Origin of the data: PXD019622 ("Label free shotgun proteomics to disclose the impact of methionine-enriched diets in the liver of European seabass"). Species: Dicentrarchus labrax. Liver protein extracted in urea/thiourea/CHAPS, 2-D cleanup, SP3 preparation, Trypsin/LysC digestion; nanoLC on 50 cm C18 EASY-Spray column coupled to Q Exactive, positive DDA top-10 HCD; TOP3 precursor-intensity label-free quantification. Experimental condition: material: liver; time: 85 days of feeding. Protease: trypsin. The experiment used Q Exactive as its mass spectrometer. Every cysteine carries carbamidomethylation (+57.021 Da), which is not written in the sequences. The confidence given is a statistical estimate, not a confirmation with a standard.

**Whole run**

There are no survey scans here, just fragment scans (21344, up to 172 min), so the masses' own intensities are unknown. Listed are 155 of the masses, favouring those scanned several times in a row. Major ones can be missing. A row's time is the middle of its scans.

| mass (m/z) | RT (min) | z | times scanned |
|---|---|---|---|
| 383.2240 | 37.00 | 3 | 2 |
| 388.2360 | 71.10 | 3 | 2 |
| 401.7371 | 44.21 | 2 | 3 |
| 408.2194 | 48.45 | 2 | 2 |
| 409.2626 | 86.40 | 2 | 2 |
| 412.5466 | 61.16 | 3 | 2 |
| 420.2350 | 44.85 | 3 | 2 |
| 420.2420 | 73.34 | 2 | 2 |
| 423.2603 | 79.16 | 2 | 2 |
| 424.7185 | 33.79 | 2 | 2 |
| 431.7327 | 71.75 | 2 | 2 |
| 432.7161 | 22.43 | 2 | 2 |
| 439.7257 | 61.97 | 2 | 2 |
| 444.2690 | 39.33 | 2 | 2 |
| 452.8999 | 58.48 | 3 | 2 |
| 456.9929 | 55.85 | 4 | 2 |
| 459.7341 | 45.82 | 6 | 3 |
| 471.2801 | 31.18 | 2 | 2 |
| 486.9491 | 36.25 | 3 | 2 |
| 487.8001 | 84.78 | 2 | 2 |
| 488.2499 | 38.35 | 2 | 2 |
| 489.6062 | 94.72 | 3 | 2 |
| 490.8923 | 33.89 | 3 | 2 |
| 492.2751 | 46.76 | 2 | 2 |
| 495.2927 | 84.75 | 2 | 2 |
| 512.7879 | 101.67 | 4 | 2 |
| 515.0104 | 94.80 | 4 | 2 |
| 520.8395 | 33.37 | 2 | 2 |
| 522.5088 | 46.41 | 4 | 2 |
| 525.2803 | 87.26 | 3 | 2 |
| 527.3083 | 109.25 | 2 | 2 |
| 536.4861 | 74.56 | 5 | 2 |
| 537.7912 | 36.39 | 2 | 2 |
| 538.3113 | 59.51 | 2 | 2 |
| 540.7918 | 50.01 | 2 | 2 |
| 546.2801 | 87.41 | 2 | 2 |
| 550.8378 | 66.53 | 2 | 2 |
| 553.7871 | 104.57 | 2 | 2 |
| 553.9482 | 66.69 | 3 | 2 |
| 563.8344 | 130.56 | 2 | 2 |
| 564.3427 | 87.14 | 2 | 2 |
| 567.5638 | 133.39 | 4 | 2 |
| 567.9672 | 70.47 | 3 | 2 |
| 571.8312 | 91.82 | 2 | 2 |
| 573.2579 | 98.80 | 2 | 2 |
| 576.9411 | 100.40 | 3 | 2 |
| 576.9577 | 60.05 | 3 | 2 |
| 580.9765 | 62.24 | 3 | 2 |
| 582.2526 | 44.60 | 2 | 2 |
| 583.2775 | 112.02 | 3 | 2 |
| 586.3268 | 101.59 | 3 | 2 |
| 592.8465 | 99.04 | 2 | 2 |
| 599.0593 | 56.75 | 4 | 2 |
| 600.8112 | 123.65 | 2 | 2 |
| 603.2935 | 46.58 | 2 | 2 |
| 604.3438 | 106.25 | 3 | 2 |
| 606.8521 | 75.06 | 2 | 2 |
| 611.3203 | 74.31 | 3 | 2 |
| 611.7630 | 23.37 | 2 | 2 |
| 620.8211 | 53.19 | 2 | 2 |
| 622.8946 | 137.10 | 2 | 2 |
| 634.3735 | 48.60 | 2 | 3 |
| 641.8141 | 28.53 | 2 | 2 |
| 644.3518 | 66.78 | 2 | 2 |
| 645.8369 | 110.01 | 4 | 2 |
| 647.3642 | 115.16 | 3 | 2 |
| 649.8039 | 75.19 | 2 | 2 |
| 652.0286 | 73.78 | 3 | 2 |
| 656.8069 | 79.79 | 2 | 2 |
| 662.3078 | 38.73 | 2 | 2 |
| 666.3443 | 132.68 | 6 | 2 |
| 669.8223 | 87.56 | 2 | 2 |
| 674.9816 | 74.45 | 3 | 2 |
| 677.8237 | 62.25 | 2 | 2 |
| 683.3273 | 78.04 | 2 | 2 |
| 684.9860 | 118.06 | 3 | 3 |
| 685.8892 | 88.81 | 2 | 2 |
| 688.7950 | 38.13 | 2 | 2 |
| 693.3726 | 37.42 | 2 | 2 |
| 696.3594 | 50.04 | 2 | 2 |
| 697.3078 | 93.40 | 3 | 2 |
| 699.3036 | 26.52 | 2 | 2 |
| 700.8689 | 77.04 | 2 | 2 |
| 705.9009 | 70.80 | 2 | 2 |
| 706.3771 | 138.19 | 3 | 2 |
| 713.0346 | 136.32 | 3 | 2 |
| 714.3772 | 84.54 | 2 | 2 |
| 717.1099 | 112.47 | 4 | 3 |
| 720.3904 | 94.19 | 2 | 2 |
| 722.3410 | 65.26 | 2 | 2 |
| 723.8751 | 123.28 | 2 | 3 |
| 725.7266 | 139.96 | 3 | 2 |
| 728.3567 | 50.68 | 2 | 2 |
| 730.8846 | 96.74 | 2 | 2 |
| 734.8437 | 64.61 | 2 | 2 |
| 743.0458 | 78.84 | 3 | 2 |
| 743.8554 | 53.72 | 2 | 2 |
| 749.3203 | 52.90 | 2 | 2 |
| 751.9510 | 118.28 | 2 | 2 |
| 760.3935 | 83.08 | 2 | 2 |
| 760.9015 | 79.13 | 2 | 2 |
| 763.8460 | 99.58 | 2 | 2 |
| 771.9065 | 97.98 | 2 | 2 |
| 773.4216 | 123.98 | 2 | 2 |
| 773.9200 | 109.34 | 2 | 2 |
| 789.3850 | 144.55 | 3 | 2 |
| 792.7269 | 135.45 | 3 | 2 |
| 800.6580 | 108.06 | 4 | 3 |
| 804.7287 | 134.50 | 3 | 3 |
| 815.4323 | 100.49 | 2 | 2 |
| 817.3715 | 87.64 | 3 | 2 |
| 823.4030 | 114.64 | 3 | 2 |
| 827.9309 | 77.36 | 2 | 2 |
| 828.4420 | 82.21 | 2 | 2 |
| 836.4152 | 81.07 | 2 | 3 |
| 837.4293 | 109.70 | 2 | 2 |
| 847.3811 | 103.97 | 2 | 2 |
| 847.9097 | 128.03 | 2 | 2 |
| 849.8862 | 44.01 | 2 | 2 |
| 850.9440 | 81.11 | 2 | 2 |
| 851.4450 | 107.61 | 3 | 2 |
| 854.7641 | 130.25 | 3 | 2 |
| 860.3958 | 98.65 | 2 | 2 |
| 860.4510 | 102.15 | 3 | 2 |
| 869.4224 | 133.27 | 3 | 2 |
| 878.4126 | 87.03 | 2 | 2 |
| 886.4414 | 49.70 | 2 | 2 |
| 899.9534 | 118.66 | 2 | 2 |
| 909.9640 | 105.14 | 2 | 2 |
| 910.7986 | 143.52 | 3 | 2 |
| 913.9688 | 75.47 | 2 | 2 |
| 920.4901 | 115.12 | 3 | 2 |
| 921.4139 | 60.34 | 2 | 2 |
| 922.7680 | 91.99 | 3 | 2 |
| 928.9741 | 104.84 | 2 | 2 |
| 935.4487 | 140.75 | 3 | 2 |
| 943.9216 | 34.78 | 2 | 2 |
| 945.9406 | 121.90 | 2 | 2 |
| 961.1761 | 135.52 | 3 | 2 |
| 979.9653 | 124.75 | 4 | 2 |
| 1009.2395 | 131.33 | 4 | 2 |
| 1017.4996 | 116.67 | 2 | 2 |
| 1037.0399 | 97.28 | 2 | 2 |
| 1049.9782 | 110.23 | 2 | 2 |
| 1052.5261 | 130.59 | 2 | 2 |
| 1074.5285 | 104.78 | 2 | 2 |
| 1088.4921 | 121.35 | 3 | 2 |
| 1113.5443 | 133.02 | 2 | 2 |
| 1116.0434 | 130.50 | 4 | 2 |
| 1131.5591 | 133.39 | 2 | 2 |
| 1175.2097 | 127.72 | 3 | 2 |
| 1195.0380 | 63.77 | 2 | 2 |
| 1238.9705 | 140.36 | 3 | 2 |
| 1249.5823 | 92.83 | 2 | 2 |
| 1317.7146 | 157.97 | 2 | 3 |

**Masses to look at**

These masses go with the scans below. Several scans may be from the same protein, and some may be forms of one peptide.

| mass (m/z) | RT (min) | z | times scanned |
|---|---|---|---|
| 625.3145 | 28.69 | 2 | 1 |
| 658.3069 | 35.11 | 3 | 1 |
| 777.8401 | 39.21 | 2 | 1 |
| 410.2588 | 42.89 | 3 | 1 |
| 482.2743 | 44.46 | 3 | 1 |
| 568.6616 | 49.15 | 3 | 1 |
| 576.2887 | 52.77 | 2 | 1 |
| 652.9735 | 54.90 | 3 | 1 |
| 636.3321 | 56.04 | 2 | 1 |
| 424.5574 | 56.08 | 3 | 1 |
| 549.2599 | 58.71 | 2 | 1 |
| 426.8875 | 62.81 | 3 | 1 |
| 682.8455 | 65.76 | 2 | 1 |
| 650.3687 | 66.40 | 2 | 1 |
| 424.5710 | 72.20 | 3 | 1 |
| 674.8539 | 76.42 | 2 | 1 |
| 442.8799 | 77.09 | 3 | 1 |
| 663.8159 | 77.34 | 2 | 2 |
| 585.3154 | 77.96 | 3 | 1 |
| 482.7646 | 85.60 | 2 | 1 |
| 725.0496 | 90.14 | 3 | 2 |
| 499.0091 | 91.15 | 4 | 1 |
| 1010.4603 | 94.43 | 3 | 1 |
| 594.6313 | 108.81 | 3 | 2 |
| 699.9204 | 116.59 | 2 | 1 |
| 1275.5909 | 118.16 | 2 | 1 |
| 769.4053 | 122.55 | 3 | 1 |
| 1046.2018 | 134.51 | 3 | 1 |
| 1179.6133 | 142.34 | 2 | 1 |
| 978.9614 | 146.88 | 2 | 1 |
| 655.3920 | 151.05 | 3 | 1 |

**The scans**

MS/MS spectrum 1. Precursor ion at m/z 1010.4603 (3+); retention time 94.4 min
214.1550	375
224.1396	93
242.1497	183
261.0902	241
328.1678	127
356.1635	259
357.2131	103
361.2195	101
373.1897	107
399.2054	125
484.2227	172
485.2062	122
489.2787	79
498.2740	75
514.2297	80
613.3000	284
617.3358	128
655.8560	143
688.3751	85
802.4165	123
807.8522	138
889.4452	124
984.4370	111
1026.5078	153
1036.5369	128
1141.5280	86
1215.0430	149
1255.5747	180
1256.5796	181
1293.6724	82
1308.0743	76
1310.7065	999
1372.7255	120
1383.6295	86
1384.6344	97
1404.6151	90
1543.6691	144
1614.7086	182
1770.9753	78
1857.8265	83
Ions assigned: y3 +SVR = 361.2195, y4 +Q = 489.2787, y5 +Q = 617.3358, y6 +A = 688.3751, y7 +N = 802.4165, y8 +S = 889.4452, y9 +H = 1026.5078, y10 +D = 1141.5280, y11 +N = 1255.5747, y12 +Q = 1383.6295, y13 +C = 1543.6691, y14 +A = 1614.7086, y14^2 = 807.8522, y21^2 = 1215.0430, b2 +QL = 242.1497, b3 +M = 373.1897, y17-NH3^2 = 984.4370, b2-H2O = 224.1396, b3-NH3 = 356.1635, b4-H2O = 484.2227, b4-NH3 = 485.2062, a2 = 214.1550, int(ME) = 261.0902, y11 isotope = 1256.5796, y12 isotope = 1384.6344
Possible peptides:
1) QLMEVSEVEQELACQNDHSNAQQSVR	near certain, 99%

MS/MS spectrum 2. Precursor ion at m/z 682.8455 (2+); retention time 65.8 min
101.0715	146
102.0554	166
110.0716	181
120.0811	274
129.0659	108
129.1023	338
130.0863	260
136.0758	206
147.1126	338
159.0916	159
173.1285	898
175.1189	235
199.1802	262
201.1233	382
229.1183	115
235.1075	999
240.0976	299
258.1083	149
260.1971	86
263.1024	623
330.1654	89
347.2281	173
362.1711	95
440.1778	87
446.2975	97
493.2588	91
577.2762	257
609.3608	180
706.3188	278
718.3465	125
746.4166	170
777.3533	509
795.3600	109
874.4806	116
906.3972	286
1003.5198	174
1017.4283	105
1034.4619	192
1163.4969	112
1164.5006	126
Ions assigned: y1 +K = 147.1126, y2 +L = 260.1971, y3 +S = 347.2281, y4 +V = 446.2975, y5 +Y = 609.3608, y6 +H = 746.4166, y7 +Q = 874.4806, y8 +E = 1003.5198, b2 +DF = 263.1024, b3 +V = 362.1711, y1-H2O = 129.1023, y1-NH3 = 130.0863, y8-H2O^2 = 493.2588, a2 = 235.1075, int(SL-CO) = 173.1285, int(SL) = 201.1233, int(VE) = 229.1183, int(EQ-H2O) = 240.0976, int(EQ) = 258.1083, immonium Q = 101.0715, immonium E = 102.0554, immonium H = 110.0716, immonium F = 120.0811, immonium Y = 136.0758
Possible peptides:
1) DFVEQHYVSLK	near certain, 99%

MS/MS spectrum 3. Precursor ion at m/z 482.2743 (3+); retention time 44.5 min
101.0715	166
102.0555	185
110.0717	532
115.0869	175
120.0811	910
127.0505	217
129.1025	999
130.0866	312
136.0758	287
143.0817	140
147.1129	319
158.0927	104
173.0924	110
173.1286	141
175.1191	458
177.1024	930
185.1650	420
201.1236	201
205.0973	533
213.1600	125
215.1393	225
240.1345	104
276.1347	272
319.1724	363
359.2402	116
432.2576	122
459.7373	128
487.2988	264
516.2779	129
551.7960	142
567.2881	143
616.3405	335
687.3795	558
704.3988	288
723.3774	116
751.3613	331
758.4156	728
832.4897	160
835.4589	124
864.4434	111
Ions assigned: y1 +K = 147.1129, y7 = 704.3988, y8 +K = 832.4897, y1-H2O = 129.1025, y1-NH3 = 130.0866, y7-NH3 = 687.3795, immonium Q = 101.0715
Possible peptides:
1) GDIVDIKGTGTIQK	toss-up, 60%
Further peaks fit a co-eluting peptide: GFAAEQLAR (2+, m/z 481.76): y1 = 175.1191, b2 = 205.0973, b3 = 276.1347, y3 = 359.2402, y4 = 487.2988, y5 = 616.3405, y7 = 758.4156

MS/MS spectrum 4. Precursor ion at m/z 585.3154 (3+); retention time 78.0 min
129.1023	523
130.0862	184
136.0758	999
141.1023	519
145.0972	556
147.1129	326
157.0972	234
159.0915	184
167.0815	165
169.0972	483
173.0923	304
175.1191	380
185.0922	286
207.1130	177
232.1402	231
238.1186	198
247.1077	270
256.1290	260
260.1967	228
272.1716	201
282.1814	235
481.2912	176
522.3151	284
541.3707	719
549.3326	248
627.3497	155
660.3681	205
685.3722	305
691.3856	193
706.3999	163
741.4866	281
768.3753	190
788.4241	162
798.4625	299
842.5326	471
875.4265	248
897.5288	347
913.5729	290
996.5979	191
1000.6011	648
Ions assigned: y1 +R = 175.1191, y2 +P = 272.1716, y4 +HL = 522.3151, y5 +Y = 685.3722, y6 +L = 798.4625, y7 +V = 897.5288, y8 +V = 996.5979, b2 +TA = 173.0923, a2 = 145.0972, int(PSA-H2O) = 238.1186, int(PSA) = 256.1290, immonium Y = 136.0758
Possible peptides:
1) TANSPSAEVVLYHLPR	near certain, 99%

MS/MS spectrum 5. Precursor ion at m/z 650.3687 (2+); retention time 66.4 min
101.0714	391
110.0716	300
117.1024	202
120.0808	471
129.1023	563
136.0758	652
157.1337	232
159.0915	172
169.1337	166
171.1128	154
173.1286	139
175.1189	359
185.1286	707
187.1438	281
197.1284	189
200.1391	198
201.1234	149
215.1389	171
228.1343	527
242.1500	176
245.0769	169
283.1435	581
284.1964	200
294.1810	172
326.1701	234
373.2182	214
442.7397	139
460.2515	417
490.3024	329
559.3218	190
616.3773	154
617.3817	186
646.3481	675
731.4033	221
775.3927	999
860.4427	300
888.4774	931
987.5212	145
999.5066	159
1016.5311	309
Ions assigned: y1 +R = 175.1189, y3 +PT = 373.2182, y4 +S = 460.2515, y5 +V = 559.3218, y6 +S = 646.3481, y7 +E = 775.3927, y8 +L = 888.4774, y9 +Q = 1016.5311, b2 +LA = 185.1286, b3 +V = 284.1964, y9-NH3 = 999.5066, a2 = 157.1337, int(AV) = 171.1128, int(VQ-CO) = 200.1391, int(VQ) = 228.1343, int(QL) = 242.1500, immonium Q = 101.0714
Possible peptides:
1) LAVQLESVSPTR	near certain, 99%

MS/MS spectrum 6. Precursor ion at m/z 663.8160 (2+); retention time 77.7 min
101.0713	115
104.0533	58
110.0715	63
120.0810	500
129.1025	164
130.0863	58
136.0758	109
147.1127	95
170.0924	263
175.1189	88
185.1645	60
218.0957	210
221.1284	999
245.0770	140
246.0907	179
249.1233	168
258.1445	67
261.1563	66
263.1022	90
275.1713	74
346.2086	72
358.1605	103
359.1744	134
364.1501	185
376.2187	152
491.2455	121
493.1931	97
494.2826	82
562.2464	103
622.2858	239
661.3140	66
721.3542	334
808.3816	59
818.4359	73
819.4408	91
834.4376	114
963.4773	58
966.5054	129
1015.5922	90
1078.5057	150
Ions assigned: y1 +K = 147.1127, y2 +Q = 275.1713, y3 +T = 376.2187, y4 +D = 491.2455, y5 +M = 622.2858, y6 +V = 721.3542, y7 +I = 834.4376, y8 +E = 963.4773, y9 +D = 1078.5057, b2 +TF = 249.1233, b3 +D = 364.1501, b4 +E = 493.1931, y1-H2O = 129.1025, y1-NH3 = 130.0863, y2-NH3 = 258.1445, a2 = 221.1284, int(DE) = 245.0770, int(FD) = 263.1022, int(DEI) = 358.1605, immonium Q = 101.0713, immonium M = 104.0533, immonium F = 120.0810
Possible peptides:
1) TFDEIVMDTQK	near certain, 99%

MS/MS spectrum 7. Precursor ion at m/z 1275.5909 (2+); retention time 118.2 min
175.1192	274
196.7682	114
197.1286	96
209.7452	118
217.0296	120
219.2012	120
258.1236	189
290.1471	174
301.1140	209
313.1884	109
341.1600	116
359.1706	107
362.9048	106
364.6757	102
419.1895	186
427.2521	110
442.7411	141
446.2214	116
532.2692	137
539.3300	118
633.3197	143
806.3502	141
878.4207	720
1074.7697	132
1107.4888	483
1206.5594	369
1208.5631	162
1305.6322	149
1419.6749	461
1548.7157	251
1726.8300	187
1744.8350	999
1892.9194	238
Ions assigned: y1 +R = 175.1192, y2 +D = 290.1471, y3 +E = 419.1895, y4 +L = 532.2692, y5 +T = 633.3197, y8 +GST = 878.4207, y10 +ND = 1107.4888, y11 +V = 1206.5594, y12 +V = 1305.6322, y13 +N = 1419.6749, y14 +E = 1548.7157, y16 +PV = 1744.8350, b2 +WA = 258.1236, b3 +T = 359.1706, b7 = 806.3502, y16-H2O = 1726.8300, b3-H2O = 341.1600, int(PV) = 197.1286, int(AND) = 301.1140, int(NVV) = 313.1884
Possible peptides:
1) WATANDFPVENVVNDGSTTLEDR	near certain, 99%

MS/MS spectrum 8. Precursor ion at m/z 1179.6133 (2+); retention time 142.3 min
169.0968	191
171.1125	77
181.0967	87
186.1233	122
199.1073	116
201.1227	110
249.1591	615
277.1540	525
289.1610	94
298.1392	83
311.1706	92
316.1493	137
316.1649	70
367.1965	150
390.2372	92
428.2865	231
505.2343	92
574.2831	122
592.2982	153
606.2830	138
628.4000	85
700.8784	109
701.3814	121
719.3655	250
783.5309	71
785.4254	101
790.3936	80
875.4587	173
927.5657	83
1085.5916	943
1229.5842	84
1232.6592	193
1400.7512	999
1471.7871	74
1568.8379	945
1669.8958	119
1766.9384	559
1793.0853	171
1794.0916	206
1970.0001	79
Ions assigned: y2 +NR = 289.1610, y4 +SE = 505.2343, y5 +T = 606.2830, y6 +L = 719.3655, y8 +GV = 875.4587, y10 +PL = 1085.5916, y11 +F = 1232.6592, y13 +PA = 1400.7512, y13^2 = 700.8784, y14 +A = 1471.7871, y15 +P = 1568.8379, y16 +T = 1669.8958, y17 +P = 1766.9384, b2 +YI = 277.1540, b3 +L = 390.2372, b5 +SD = 592.2982, b7 +PT = 790.3936, b5-H2O = 574.2831, a2 = 249.1591, int(PA) = 169.0968, int(LG) = 171.1125, int(PT-H2O) = 181.0967, int(PT) = 199.1073, int(LS) = 201.1227, int(LSD-H2O) = 298.1392, int(LSD) = 316.1493, int(PAF) = 316.1649, int(PTPA) = 367.1965, y13^2 isotope = 701.3814
Possible peptides:
1) YILSDPTPAPAFPLGVLTSENR	very likely, 90%

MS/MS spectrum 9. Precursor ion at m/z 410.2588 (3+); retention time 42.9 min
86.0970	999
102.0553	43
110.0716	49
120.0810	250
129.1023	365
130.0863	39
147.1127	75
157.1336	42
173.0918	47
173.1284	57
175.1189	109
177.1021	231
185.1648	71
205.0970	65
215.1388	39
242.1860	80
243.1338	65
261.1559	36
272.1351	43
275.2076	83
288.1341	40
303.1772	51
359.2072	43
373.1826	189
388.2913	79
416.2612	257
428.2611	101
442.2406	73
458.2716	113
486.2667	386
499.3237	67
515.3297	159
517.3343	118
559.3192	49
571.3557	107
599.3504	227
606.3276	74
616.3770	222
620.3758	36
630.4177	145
Ions assigned: y1 +K = 147.1127, y3 +GG = 261.1559, b4 = 499.3237, b8^2 = 428.2611, y1-H2O = 129.1023, y1-NH3 = 130.0863, y7-H2O = 599.3504, immonium L/I = 86.0970, immonium E = 102.0553
Possible peptides:
1) KELKIGSVLGGK	toss-up, 50%

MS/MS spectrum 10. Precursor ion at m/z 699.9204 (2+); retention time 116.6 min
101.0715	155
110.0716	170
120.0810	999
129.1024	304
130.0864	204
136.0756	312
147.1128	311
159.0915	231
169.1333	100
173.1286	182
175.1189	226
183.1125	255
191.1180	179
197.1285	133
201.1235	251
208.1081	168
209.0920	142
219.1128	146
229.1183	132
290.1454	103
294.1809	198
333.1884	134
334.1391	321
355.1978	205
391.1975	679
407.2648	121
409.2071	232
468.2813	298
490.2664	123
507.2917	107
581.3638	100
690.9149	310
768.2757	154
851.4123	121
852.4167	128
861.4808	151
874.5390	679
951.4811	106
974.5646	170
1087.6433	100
Ions assigned: y1 +K = 147.1128, y2 +F = 294.1809, y3 +I = 407.2648, y8 = 874.5390, y1-H2O = 129.1024, y1-NH3 = 130.0864, b2-H2O = 208.1081, b2-NH3 = 209.0920, b4-NH3 = 409.2071, b5-H2O = 507.2917, b9-H2O = 861.4808, b10-H2O = 974.5646, b11-H2O = 1087.6433, a1 = 101.0715, prec-H2O^2 = 690.9149, int(PV-CO) = 169.1333, int(VT-CO) = 173.1286, int(VT-H2O) = 183.1125, int(PV) = 197.1285, int(VT) = 201.1235, int(PVSA) = 355.1978, int(PVSAL) = 468.2813, int(PVSALI) = 581.3638, immonium F = 120.0810
Possible peptides:
1) QPVTVPVSALIFK	very likely, 90%

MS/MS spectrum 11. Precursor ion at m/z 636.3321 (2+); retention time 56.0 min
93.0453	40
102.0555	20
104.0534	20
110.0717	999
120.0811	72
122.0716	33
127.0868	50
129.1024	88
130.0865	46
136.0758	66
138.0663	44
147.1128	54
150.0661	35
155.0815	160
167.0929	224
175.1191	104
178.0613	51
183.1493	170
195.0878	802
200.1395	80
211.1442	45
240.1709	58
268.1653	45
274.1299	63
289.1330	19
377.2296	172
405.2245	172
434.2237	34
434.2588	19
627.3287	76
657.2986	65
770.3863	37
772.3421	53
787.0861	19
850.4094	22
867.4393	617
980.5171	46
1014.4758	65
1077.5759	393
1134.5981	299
Ions assigned: y1 +R = 175.1191, y5 = 657.2986, y6 +L = 770.3863, y7 +P = 867.4393, y7^2 = 434.2237, y8 +I = 980.5171, y9 +P = 1077.5759, y10 +G = 1134.5981, b2 +HG = 195.0878, b4 +PI = 405.2245, y2-NH3 = 289.1330, y7-NH3 = 850.4094, b3-H2O = 274.1299, a2 = 167.0929, a4 = 377.2296, prec-H2O^2 = 627.3287, int(GP-CO) = 127.0868, int(GP) = 155.0815, int(PI-CO) = 183.1493, int(PI) = 211.1442, int(GPI) = 268.1653, immonium M = 104.0534, immonium H = 110.0717, immonium Y = 136.0758
Possible peptides:
1) HGPIPLSTYMR	near certain, 99%

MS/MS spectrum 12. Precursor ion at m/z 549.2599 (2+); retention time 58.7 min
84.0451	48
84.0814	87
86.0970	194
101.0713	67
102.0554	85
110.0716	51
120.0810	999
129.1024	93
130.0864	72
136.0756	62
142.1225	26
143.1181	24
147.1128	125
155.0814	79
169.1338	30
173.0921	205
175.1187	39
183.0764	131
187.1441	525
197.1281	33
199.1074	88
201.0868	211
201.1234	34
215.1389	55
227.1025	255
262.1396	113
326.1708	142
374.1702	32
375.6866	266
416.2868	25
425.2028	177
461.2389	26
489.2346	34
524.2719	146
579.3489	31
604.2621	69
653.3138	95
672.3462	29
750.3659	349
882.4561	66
Ions assigned: y1 +K = 147.1128, y2 +D = 262.1396, y3 +Y = 425.2028, y4 +V = 524.2719, y5 +E = 653.3138, y6 +P = 750.3659, y6^2 = 375.6866, b2 +EA = 201.0868, y1-H2O = 129.1024, y1-NH3 = 130.0864, b2-H2O = 183.0764, a1 = 102.0554, a2 = 173.0921, int(PE-CO) = 199.1074, int(PE) = 227.1025, int(PEV) = 326.1708, int(FPE) = 374.1702, int(PEVY) = 489.2346, int(PEVYD) = 604.2621, immonium E-H2O = 84.0451, immonium K-NH3 = 84.0814, immonium F = 120.0810, immonium Y = 136.0756
Possible peptides:
1) EAFPEVYDK	near certain, 99%

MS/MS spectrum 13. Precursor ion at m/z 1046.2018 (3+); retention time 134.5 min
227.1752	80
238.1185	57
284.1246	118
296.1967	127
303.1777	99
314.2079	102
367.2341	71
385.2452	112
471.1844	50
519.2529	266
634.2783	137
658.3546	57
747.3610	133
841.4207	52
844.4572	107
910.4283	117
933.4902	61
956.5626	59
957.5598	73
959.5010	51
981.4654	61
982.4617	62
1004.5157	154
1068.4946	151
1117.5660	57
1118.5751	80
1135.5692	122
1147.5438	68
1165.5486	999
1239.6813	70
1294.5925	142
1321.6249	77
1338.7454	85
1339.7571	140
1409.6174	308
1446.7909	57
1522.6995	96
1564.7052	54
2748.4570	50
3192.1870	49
Ions assigned: y2 +QR = 303.1777, y4 +SE = 519.2529, y5 +D = 634.2783, y6 +L = 747.3610, y7 +Y = 910.4283, y8 +A = 981.4654, y9 +S = 1068.4946, y10 +P = 1165.5486, y11 +E = 1294.5925, y12 +D = 1409.6174, y13 +I = 1522.6995, b4 = 385.2452, b6 +LC = 658.3546, b9 +LGK = 956.5626, b12 +PAD = 1239.6813, b13 +V = 1338.7454, y10-H2O = 1147.5438, b4-H2O = 367.2341, int(LI) = 227.1752, int(PAD) = 284.1246, y8 isotope = 982.4617
Possible peptides:
1) VALTLCLGKPADVYLIDEPSAYLDSEQR	near certain, 99%

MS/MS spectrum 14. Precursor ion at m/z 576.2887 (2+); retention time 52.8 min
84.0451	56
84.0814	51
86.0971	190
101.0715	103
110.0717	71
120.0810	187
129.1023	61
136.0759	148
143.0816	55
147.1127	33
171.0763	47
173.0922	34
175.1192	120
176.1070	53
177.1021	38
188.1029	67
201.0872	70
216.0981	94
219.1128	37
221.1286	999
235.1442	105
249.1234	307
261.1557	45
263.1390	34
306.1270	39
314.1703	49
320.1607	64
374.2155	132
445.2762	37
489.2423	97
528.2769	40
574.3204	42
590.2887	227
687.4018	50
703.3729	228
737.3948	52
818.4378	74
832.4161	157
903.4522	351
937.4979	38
Ions assigned: y1 +R = 175.1192, y3 +QA = 374.2155, y4 +D = 489.2423, y5 +T = 590.2887, y6 +L = 703.3729, y7 +E = 832.4161, y8 +A = 903.4522, b2 +TF = 249.1234, b3 +A = 320.1607, a2 = 221.1286, int(AE-CO) = 173.0922, int(AE) = 201.0872, int(FA) = 219.1128, int(AEL) = 314.1703, immonium E-H2O = 84.0451, immonium L/I = 86.0971, immonium Q = 101.0715, immonium F = 120.0810
Possible peptides:
1) TFAELTDQAR	near certain, 99%

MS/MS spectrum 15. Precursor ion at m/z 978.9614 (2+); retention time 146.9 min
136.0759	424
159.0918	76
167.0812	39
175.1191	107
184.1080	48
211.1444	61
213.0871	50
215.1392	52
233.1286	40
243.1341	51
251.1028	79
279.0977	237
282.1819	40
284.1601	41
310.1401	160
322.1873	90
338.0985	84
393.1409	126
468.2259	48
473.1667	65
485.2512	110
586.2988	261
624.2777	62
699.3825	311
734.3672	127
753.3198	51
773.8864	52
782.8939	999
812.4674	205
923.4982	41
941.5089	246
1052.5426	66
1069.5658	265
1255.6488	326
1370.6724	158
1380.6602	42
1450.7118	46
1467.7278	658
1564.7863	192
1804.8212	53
Ions assigned: y1 +R = 175.1191, y2 +F = 322.1873, y3 +Y = 485.2512, y4 +T = 586.2988, y5 +L = 699.3825, y6 +I = 812.4674, y7 +E = 941.5089, y8 +Q = 1069.5658, y9 +W = 1255.6488, y10 +D = 1370.6724, y11 +P = 1467.7278, y11^2 = 734.3672, y12 +P = 1564.7863, y12^2 = 782.8939, b2 +YD = 279.0977, b3 +N = 393.1409, y3-NH3 = 468.2259, y7-H2O = 923.4982, y8-NH3 = 1052.5426, y11-NH3 = 1450.7118, y12-H2O^2 = 773.8864, b4-NH3 = 473.1667, a2 = 251.1028, int(PD) = 213.0871, int(LT) = 215.1392, int(EI) = 243.1341, int(PPD) = 310.1401, int(PPDWQ) = 624.2777, int(PPDWQE) = 753.3198, immonium Y = 136.0759, immonium W = 159.0918
Possible peptides:
1) YDNPPDWQEILTYFR	near certain, 99%

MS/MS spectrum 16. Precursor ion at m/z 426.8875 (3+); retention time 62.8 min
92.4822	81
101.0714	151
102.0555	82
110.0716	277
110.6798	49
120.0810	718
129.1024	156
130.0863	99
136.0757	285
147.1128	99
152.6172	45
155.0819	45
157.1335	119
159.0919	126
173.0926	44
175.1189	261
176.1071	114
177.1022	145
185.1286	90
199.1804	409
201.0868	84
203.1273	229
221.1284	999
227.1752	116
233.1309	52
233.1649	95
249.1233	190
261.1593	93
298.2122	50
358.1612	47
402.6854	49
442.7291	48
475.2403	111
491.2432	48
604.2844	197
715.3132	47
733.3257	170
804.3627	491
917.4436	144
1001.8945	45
Ions assigned: y1 +R = 175.1189, y3 +YH = 475.2403, y4 +E = 604.2844, y5 +E = 733.3257, y6 +A = 804.3627, y6^2 = 402.6854, y7 +L = 917.4436, b2 +TF = 249.1233, y5-H2O = 715.3132, y5-H2O^2 = 358.1612, a2 = 221.1284, int(LA-CO) = 157.1335, int(AE-CO) = 173.0926, int(LA) = 185.1286, int(LL-CO) = 199.1804, int(AE) = 201.0868, int(LL) = 227.1752, int(FL-CO) = 233.1649, int(FL) = 261.1593, int(LLA) = 298.2122, immonium E = 102.0555, immonium H = 110.0716, immonium F = 120.0810, immonium Y = 136.0757
Possible peptides:
1) TFLLAEEYHR	near certain, 99%

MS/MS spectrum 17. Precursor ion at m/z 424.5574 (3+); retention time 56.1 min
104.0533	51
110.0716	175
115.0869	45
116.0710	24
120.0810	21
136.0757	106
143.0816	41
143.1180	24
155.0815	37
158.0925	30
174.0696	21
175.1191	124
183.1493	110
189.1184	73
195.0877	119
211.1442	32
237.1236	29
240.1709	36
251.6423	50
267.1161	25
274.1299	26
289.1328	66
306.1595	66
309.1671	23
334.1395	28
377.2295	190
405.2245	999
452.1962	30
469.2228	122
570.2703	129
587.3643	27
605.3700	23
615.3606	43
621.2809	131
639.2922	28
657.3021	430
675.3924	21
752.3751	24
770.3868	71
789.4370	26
Same neutral mass as scan 11, at another charge and at about the same time. The peaks in common include that scan's b2, b4, y1, y5 and y6.
Ions assigned: y1 +R = 175.1191, y2 +M = 306.1595, y3 +Y = 469.2228, y4 +T = 570.2703, y5 +S = 657.3021, y6 +L = 770.3868, b2 +HG = 195.0877, b4 +PI = 405.2245, b5^2 +P = 251.6423, b6 +L = 615.3606, y1-NH3 = 158.0925, y2-NH3 = 289.1328, y3-NH3 = 452.1962, y5-H2O = 639.2922, y6-H2O = 752.3751, b3-H2O = 274.1299, a4 = 377.2295, a6 = 587.3643, int(GP) = 155.0815, int(PI-CO) = 183.1493, int(PI) = 211.1442, immonium M = 104.0533, immonium H = 110.0716, immonium Y = 136.0757
Possible peptides:
1) HGPIPLSTYMR	near certain, 99%

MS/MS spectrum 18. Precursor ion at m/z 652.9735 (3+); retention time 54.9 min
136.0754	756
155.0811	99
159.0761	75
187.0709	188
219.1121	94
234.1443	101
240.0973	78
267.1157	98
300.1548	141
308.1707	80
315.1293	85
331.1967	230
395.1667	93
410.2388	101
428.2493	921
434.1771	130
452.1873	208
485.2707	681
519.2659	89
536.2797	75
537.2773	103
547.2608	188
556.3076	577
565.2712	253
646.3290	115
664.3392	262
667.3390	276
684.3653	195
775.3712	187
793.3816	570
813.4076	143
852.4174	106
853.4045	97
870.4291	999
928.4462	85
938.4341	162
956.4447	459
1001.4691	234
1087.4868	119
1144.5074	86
Ions assigned: y2 +SK = 234.1443, y3 +P = 331.1967, y4 +P = 428.2493, y5 +G = 485.2707, y6 +A = 556.3076, y7 +Q = 684.3653, y8 +E = 813.4076, y9 +G = 870.4291, y10 +M = 1001.4691, b3 +EQH = 395.1667, b4 +G = 452.1873, b5 +I = 565.2712, b6 +V = 664.3392, b7 +E = 793.3816, b8 +Y = 956.4447, b9 +M = 1087.4868, b10 +G = 1144.5074, y4-H2O = 410.2388, y7-NH3 = 667.3390, y9-H2O = 852.4174, y9-NH3 = 853.4045, b2-H2O = 240.0973, b4-H2O = 434.1771, b5-H2O = 547.2608, b6-H2O = 646.3290, b7-H2O = 775.3712, b8-H2O = 938.4341, a5 = 537.2773, a8 = 928.4462, int(GP) = 155.0811, int(GE-CO) = 159.0761, int(GE) = 187.0709, int(HGI) = 308.1707, int(GEQ) = 315.1293, immonium Y = 136.0754
Possible peptides:
1) EQHGIVEYMGEQAGPPSK	near certain, 99%

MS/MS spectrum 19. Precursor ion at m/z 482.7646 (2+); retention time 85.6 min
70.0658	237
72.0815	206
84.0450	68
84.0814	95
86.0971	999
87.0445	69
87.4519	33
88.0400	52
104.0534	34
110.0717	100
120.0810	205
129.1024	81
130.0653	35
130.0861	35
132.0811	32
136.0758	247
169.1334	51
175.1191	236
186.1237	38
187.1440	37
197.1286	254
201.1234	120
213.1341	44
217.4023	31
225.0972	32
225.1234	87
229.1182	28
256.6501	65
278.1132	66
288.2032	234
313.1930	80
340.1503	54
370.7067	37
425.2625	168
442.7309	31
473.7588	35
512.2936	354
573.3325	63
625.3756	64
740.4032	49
Ions assigned: y1 +R = 175.1191, y2 +L = 288.2032, y3 +H = 425.2625, y4 +S = 512.2936, y4^2 = 256.6501, y5 +L = 625.3756, y5^2 = 313.1930, y6 +D = 740.4032, y6^2 = 370.7067, b2 +[Gln->pyro-Glu]-QL = 225.1234, b3 +D = 340.1503, a1 = 84.0450, a2 = 197.1286, prec-H2O^2 = 473.7588, int(LS) = 201.1234, int(SH) = 225.0972, int(LD) = 229.1182, immonium L/I = 86.0971, immonium D = 88.0400, immonium H = 110.0717
Possible peptides:
1) [Gln->pyro-Glu]-QLDLSHLR	near certain, 99%

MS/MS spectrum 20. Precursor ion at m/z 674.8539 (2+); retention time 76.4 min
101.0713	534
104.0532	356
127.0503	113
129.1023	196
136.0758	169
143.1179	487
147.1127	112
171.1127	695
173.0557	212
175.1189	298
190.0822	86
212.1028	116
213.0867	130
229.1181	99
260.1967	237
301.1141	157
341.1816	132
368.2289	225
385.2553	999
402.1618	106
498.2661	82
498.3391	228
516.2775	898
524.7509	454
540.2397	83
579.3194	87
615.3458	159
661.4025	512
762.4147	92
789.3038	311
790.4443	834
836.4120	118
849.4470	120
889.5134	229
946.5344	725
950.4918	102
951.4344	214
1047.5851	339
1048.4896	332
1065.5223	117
Ions assigned: y1 +R = 175.1189, y3 +PL = 385.2553, y4 +I = 498.3391, y5 +Y = 661.4025, y6 +E = 790.4443, y7 +V = 889.5134, y8 +G = 946.5344, y9 +T = 1047.5851, b2 +GD = 173.0557, b3 +Q = 301.1141, b4 +T = 402.1618, y3-NH3 = 368.2289, y10-H2O^2 = 579.3194, b6-H2O = 540.2397, int(VE) = 229.1181, immonium Q = 101.0713, immonium Y = 136.0758
Possible peptides:
1) GDQTGVEYIPLR via the M+1 peak	near certain, 99%

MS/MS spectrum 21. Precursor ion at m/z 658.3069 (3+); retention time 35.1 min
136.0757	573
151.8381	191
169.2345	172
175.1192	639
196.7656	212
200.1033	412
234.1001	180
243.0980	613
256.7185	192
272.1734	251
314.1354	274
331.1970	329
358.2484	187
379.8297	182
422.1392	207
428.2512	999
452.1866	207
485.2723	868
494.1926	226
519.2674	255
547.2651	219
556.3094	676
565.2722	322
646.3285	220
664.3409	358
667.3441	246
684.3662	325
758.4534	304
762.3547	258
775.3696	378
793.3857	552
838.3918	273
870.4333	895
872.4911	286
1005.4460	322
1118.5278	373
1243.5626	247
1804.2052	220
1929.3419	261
Relative to scan 18, the neutral mass is about 16.00 Da heavier. The peaks in common include that scan's b6, b7, y3, y4, y5, y6, y7 and y9.
Ions assigned: y3 +PSK = 331.1970, y4 +P = 428.2512, y5 +G = 485.2723, y6 +A = 556.3094, y7 +Q = 684.3662, y9 +GE = 870.4333, b4 = 452.1866, b5 +I = 565.2722, b6 +V = 664.3409, b7 +E = 793.3857, y7-NH3 = 667.3441, b5-H2O = 547.2651, b6-H2O = 646.3285, b7-H2O = 775.3696, int(QA) = 200.1033, immonium Y = 136.0757
Possible peptides:
1) EQHGIVEYM[Oxidation]GEQAGPPSK	near certain, 99%

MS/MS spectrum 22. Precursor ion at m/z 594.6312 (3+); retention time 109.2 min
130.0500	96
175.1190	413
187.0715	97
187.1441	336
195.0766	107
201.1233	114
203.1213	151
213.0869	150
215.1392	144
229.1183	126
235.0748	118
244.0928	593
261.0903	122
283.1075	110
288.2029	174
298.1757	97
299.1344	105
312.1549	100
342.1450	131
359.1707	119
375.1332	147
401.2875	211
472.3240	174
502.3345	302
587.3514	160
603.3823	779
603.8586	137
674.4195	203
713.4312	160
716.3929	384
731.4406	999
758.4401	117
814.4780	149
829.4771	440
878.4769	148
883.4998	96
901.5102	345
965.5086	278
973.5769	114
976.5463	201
Ions assigned: no assignments
Possible peptides: no reliable match
A peptide near this m/z would explain some peaks: NPFLEDALLR (2+, m/z 594.32): y1 = 175.1190, y2 = 288.2029, b3 = 359.1707, y3 = 401.2875, y4 = 472.3240, y5 = 587.3514, y6 = 716.3929, y7 = 829.4771, y8 = 976.5463

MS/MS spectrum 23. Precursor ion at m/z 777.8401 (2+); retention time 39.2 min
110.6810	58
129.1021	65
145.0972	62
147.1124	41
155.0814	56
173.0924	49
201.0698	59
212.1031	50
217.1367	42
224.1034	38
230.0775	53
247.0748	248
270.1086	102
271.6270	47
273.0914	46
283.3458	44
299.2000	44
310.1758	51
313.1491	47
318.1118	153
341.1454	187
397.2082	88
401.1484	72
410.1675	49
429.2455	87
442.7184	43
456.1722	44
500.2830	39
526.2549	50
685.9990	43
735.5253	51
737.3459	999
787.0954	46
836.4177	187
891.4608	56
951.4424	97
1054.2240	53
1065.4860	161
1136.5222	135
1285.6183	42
Ions assigned: y1 +K = 147.1124, y2 +Y = 310.1758, y3 +S = 397.2082, y4 +E = 526.2549, y6 +PN = 737.3459, y7 +V = 836.4177, y8 +D = 951.4424, y9 +N = 1065.4860, y10 +A = 1136.5222, b2 +MD = 247.0748, b3 +A = 318.1118, y1-H2O = 129.1021, b4-H2O = 401.1484, int(AT-CO) = 145.0972, int(AT-H2O) = 155.0814, int(AT) = 173.0924, int(PN) = 212.1031, int(ND) = 230.0775, int(PNE) = 341.1454
Possible peptides:
1) MDATANDVPNESYK	near certain, 99%

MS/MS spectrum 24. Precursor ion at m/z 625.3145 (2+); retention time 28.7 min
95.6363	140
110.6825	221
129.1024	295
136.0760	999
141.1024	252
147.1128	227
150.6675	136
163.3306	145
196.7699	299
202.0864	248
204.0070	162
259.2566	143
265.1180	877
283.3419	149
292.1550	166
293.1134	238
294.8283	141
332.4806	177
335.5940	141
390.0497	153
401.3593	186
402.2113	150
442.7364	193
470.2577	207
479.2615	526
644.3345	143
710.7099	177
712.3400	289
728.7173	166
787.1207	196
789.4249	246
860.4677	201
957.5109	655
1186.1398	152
Ions assigned: y1 +K = 147.1128, y7 = 789.4249, y8 +A = 860.4677, y9 +P = 957.5109, y9^2 = 479.2615, b2 +YE = 293.1134, y1-H2O = 129.1024, y9-H2O^2 = 470.2577, a2 = 265.1180, immonium Y = 136.0760
Possible peptides:
1) YEPASHTFAVK	very likely, 90%

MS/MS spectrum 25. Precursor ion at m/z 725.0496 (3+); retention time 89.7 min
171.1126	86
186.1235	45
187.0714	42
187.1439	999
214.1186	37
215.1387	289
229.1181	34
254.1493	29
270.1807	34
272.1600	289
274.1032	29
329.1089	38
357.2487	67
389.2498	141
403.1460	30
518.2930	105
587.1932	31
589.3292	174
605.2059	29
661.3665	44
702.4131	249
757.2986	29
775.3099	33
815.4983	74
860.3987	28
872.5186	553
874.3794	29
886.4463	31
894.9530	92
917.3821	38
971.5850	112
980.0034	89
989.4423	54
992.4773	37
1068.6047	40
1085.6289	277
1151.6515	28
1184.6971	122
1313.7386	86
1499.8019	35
Ions assigned: y4 = 389.2498, y5 +E = 518.2930, y6 +A = 589.3292, y7 +L = 702.4131, y8 +I = 815.4983, y9 +G = 872.5186, y10 +V = 971.5850, y11 +N = 1085.6289, y12 +V = 1184.6971, y13 +E = 1313.7386, y15 +GE = 1499.8019, y18^2 +SDS = 894.9530, y20^2 +GL = 980.0034, b2 +TL = 215.1387, b3 +G = 272.1600, b9 = 860.3987, b10 +E = 989.4423, y11-NH3 = 1068.6047, b3-H2O = 254.1493, a2 = 187.1439, int(LG) = 171.1126, int(GK) = 186.1235, int(GE) = 187.0714, int(VN) = 214.1186, int(EV) = 229.1181, int(VGI) = 270.1807, int(SGE) = 274.1032, int(SGEE) = 403.1460
Possible peptides:
1) TLGLSDSGEEVNVGILAEGGKK	near certain, 99%

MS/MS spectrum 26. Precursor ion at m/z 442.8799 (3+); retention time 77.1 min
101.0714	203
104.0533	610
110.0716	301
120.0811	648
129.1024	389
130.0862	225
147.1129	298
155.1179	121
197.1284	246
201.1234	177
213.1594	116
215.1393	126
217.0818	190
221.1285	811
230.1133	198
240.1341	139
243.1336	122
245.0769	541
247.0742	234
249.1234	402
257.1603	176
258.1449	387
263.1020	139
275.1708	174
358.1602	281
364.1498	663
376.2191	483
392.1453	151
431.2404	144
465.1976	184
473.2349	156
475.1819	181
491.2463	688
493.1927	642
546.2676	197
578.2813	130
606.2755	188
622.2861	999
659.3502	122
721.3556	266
The same neutral mass as scan 6, at another charge. Shared peaks include scan 6's b3, b4, y1, y2, y3, y4, y5 and y6.
Ions assigned: y1 +K = 147.1129, y2 +Q = 275.1708, y3 +T = 376.2191, y4 +D = 491.2463, y5 +M = 622.2861, y6 +V = 721.3556, b2 +TF = 249.1234, b3 +D = 364.1498, b4 +E = 493.1927, b5 +I = 606.2755, y1-H2O = 129.1024, y1-NH3 = 130.0862, y2-H2O = 257.1603, y2-NH3 = 258.1449, y4-H2O = 473.2349, b4-H2O = 475.1819, a2 = 221.1285, a4 = 465.1976, a5 = 578.2813, int(IV) = 213.1594, int(EI-CO) = 215.1393, int(DT) = 217.0818, int(TQ) = 230.1133, int(EI) = 243.1336, int(DE) = 245.0769, int(MD) = 247.0742, int(FD) = 263.1020, int(DEI) = 358.1602, int(FDE) = 392.1453, immonium Q = 101.0714, immonium M = 104.0533, immonium F = 120.0811
Possible peptides:
1) TFDEIVMDTQK	near certain, 99%

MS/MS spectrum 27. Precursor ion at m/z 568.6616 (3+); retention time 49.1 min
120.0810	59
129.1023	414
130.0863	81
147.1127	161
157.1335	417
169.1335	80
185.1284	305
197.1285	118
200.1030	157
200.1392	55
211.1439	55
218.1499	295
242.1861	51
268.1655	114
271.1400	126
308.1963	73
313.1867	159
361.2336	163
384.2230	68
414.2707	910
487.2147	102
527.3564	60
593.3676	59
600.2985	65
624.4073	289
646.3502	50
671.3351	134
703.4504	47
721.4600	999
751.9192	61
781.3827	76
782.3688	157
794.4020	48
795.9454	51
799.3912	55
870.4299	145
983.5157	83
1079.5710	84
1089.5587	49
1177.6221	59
Ions assigned: y1 +K = 147.1127, y2 +A = 218.1499, y4 +PV = 414.2707, y5 +I = 527.3564, y6 +P = 624.4073, y7 +P = 721.4600, y7^2 = 361.2336, y10 +END = 1079.5710, y15^2 = 795.9454, b2 +IA = 185.1284, b3 +Q = 313.1867, b4 +A = 384.2230, b9 = 983.5157, b11 +PP = 1177.6221, y1-H2O = 129.1023, y1-NH3 = 130.0863, y2-H2O = 200.1392, y14-NH3^2 = 751.9192, a2 = 157.1335, int(PV-CO) = 169.1335, int(PV) = 197.1285, int(AQ) = 200.1030, int(PI) = 211.1439, int(LK) = 242.1861, int(PVA) = 268.1655, int(AQA) = 271.1400, int(PPI) = 308.1963, int(KEND) = 487.2147
Possible peptides:
1) IAQALKENDPPIPVAK	near certain, 99%

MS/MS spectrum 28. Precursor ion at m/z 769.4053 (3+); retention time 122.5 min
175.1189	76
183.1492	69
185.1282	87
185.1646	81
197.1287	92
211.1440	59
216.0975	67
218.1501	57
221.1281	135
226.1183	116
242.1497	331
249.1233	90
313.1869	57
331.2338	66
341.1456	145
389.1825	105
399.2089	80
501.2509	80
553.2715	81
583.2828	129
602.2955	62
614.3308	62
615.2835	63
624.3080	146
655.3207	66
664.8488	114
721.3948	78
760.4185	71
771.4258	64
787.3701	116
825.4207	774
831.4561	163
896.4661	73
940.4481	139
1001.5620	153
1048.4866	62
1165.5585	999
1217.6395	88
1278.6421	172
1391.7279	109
Ions assigned: no assignments
Possible peptides: no confident match

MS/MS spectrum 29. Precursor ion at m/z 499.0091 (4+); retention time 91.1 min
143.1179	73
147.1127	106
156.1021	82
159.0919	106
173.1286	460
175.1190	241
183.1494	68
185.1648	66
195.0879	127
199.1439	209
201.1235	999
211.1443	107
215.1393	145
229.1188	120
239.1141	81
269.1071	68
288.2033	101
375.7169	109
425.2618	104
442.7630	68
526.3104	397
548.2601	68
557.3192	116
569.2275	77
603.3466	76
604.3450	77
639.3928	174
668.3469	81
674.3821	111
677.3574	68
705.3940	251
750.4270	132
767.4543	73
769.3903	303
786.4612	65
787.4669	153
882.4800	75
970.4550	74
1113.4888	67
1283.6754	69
Ions assigned: y1 +R = 175.1190, y2 +L = 288.2033, y3 +H = 425.2618, y4 +T = 526.3104, y5 +L = 639.3928, y6 +Q = 767.4543, y7 +D = 882.4800, b2 +IS = 201.1235, y6-NH3 = 750.4270, y6-NH3^2 = 375.7169, a2 = 173.1286, int(HG) = 195.0879, int(TL) = 215.1393, int(TH) = 239.1141, int(MH) = 269.1071
Possible peptides:
1) ISIEMHGTLEDQLTHLR	near certain, 99%

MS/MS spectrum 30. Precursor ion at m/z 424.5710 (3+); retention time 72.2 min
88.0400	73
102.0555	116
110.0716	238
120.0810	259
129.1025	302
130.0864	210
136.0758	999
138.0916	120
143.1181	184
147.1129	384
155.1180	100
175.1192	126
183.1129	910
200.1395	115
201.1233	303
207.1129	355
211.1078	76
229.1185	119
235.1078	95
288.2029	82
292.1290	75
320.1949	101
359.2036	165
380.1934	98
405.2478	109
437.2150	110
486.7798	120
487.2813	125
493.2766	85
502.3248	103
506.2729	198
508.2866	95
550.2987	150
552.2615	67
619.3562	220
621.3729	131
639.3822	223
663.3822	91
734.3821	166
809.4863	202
Ions assigned: y1 +K = 147.1129, y4 +ELL = 502.3248, y5 +H = 639.3822, y5^2 = 320.1949, y7 +GL = 809.4863, y7^2 = 405.2478, y8^2 +Y = 486.7798, b2 +EV = 229.1185, y1-H2O = 129.1025, y1-NH3 = 130.0864, y5-H2O = 621.3729, b2-H2O = 211.1078, a1 = 102.0555, a2 = 201.1233, int(AY-CO) = 207.1129, int(AY) = 235.1078, int(AYG) = 292.1290, int(LHE) = 380.1934, int(GLHE) = 437.2150, int(LHEL) = 493.2766, immonium H = 110.0716, immonium Y = 136.0758, y8^2 isotope = 487.2813
Possible peptides:
1) EVAYGLHELLK	near certain, 99%

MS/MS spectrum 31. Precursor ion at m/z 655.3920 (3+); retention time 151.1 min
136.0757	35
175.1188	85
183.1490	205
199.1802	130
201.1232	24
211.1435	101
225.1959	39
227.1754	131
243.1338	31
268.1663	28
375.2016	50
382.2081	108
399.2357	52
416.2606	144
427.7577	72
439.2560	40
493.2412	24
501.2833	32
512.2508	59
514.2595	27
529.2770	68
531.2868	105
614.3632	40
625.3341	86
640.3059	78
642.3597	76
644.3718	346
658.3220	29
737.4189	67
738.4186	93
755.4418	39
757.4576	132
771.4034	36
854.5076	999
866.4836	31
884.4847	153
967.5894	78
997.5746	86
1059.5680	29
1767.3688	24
Ions assigned: y1 +R = 175.1188, y3 +QI = 416.2606, y4 +D = 531.2868, y5 +L = 644.3718, y6 +I = 757.4576, y7 +P = 854.5076, y7^2 = 427.7577, y8 +I = 967.5894, b2 +IL = 227.1754, b7 = 737.4189, b8 +F = 884.4847, b9 +L = 997.5746, y3-NH3 = 399.2357, y4-NH3 = 514.2595, b8-H2O = 866.4836, a2 = 199.1802, int(IP-CO) = 183.1490, int(IP) = 211.1435, int(LE) = 243.1338, int(PGL) = 268.1663, int(LNF) = 375.2016, int(PGLN) = 382.2081, int(PILD) = 439.2560, int(PGLNF) = 529.2770, int(PGLNFL) = 642.3597
Possible peptides:
1) ILEPGLNFLIPILDQIR	near certain, 99%

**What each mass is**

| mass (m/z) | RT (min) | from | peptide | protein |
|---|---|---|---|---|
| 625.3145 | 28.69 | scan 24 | YEPASHTFAVK | PDIA4 |
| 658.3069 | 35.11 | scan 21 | EQHGIVEYM[Oxidation]GEQAGPPSK | PDIA4 |
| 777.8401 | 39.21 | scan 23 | MDATANDVPNESYK | PDIA4 |
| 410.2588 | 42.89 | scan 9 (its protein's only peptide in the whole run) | KELKIGSVLGGK (uncertain) | Nck-associated protein 5 C-terminal domain-containing protein (A0A8P4FWX3), if the peptide is right (rests on one peptide) |
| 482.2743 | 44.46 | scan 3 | GDIVDIKGTGTIQK (uncertain) | rpl21, if the peptide is right |
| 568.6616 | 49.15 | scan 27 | IAQALKENDPPIPVAK | PDIA4 |
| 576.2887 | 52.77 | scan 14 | TFAELTDQAR | Glucuronokinase with putative uridyl pyrophosphorylase (A0A8C4DY47) |
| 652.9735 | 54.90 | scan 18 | EQHGIVEYMGEQAGPPSK | PDIA4 |
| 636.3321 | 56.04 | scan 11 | HGPIPLSTYMR | rpl21 |
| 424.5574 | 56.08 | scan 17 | HGPIPLSTYMR | rpl21 |
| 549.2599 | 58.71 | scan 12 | EAFPEVYDK | dhcr24 |
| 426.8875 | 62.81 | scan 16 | TFLLAEEYHR | Nuclear pore complex protein Nup93 (A0A8C4F030) |
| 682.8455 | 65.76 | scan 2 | DFVEQHYVSLK | ndufa2 |
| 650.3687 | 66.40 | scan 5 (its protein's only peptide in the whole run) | LAVQLESVSPTR | Slingshot N-terminal domain-containing protein (A0A8C4E3B3) (rests on one peptide) |
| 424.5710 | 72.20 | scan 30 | EVAYGLHELLK | SEC7 domain-containing protein (A0A8C4EQ50) |
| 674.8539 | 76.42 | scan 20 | GDQTGVEYIPLR via the M+1 peak | dhcr24 |
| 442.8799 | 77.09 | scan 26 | TFDEIVMDTQK | PDIA4 |
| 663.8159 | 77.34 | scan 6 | TFDEIVMDTQK | PDIA4 |
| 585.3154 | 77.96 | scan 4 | TANSPSAEVVLYHLPR | rmc1 |
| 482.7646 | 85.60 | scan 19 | [Gln->pyro-Glu]-QLDLSHLR | abce1 |
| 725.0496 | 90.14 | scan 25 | TLGLSDSGEEVNVGILAEGGKK | PDIA4 |
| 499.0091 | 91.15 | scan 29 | ISIEMHGTLEDQLTHLR | Actinin, alpha 1 (A0A8C4GJX6) |
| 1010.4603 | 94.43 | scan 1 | QLMEVSEVEQELACQNDHSNAQQSVR | vps45 |
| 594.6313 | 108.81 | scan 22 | no label | - |
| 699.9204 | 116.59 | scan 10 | QPVTVPVSALIFK | mecr |
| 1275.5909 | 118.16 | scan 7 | WATANDFPVENVVNDGSTTLEDR | Glucuronokinase with putative uridyl pyrophosphorylase (A0A8C4DY47) |
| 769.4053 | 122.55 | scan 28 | no label | - |
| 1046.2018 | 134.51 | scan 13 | VALTLCLGKPADVYLIDEPSAYLDSEQR | abce1 |
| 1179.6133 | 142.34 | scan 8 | YILSDPTPAPAFPLGVLTSENR | cpt2 |
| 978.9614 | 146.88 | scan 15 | YDNPPDWQEILTYFR | abce1 |
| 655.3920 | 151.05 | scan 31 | ILEPGLNFLIPILDQIR | a variant or close relative of Stomatin-like protein 2, mitochondrial (A0A8C4HAL1) |

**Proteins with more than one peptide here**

- Scans 6, 18, 21, 23, 24, 25, 26 and 27: 6 peptides of Protein disulfide-isomerase A4 (PDIA4, E6ZII6). These scans cover residues 102-117, 269-286, 365-375, 462-483, 532-542 and 581-594 of its 643 residues.
- Scans 7 and 14: 2 peptides of Glucuronokinase with putative uridyl pyrophosphorylase (A0A8C4DY47). These scans cover residues 77-99 and 497-506 of its 597 residues.
- Scans 12 and 20: 2 peptides of Delta(24)-sterol reductase (dhcr24, A0A8C4E4I6). These scans cover residues 314-325 and 501-509 of its 516 residues.
- Scans 13, 15 and 19: 3 peptides of ATP-binding cassette sub-family E member 1 (abce1, A0A8C4DTH6). These scans cover residues 134-148, 203-210 and 470-497 of its 599 residues.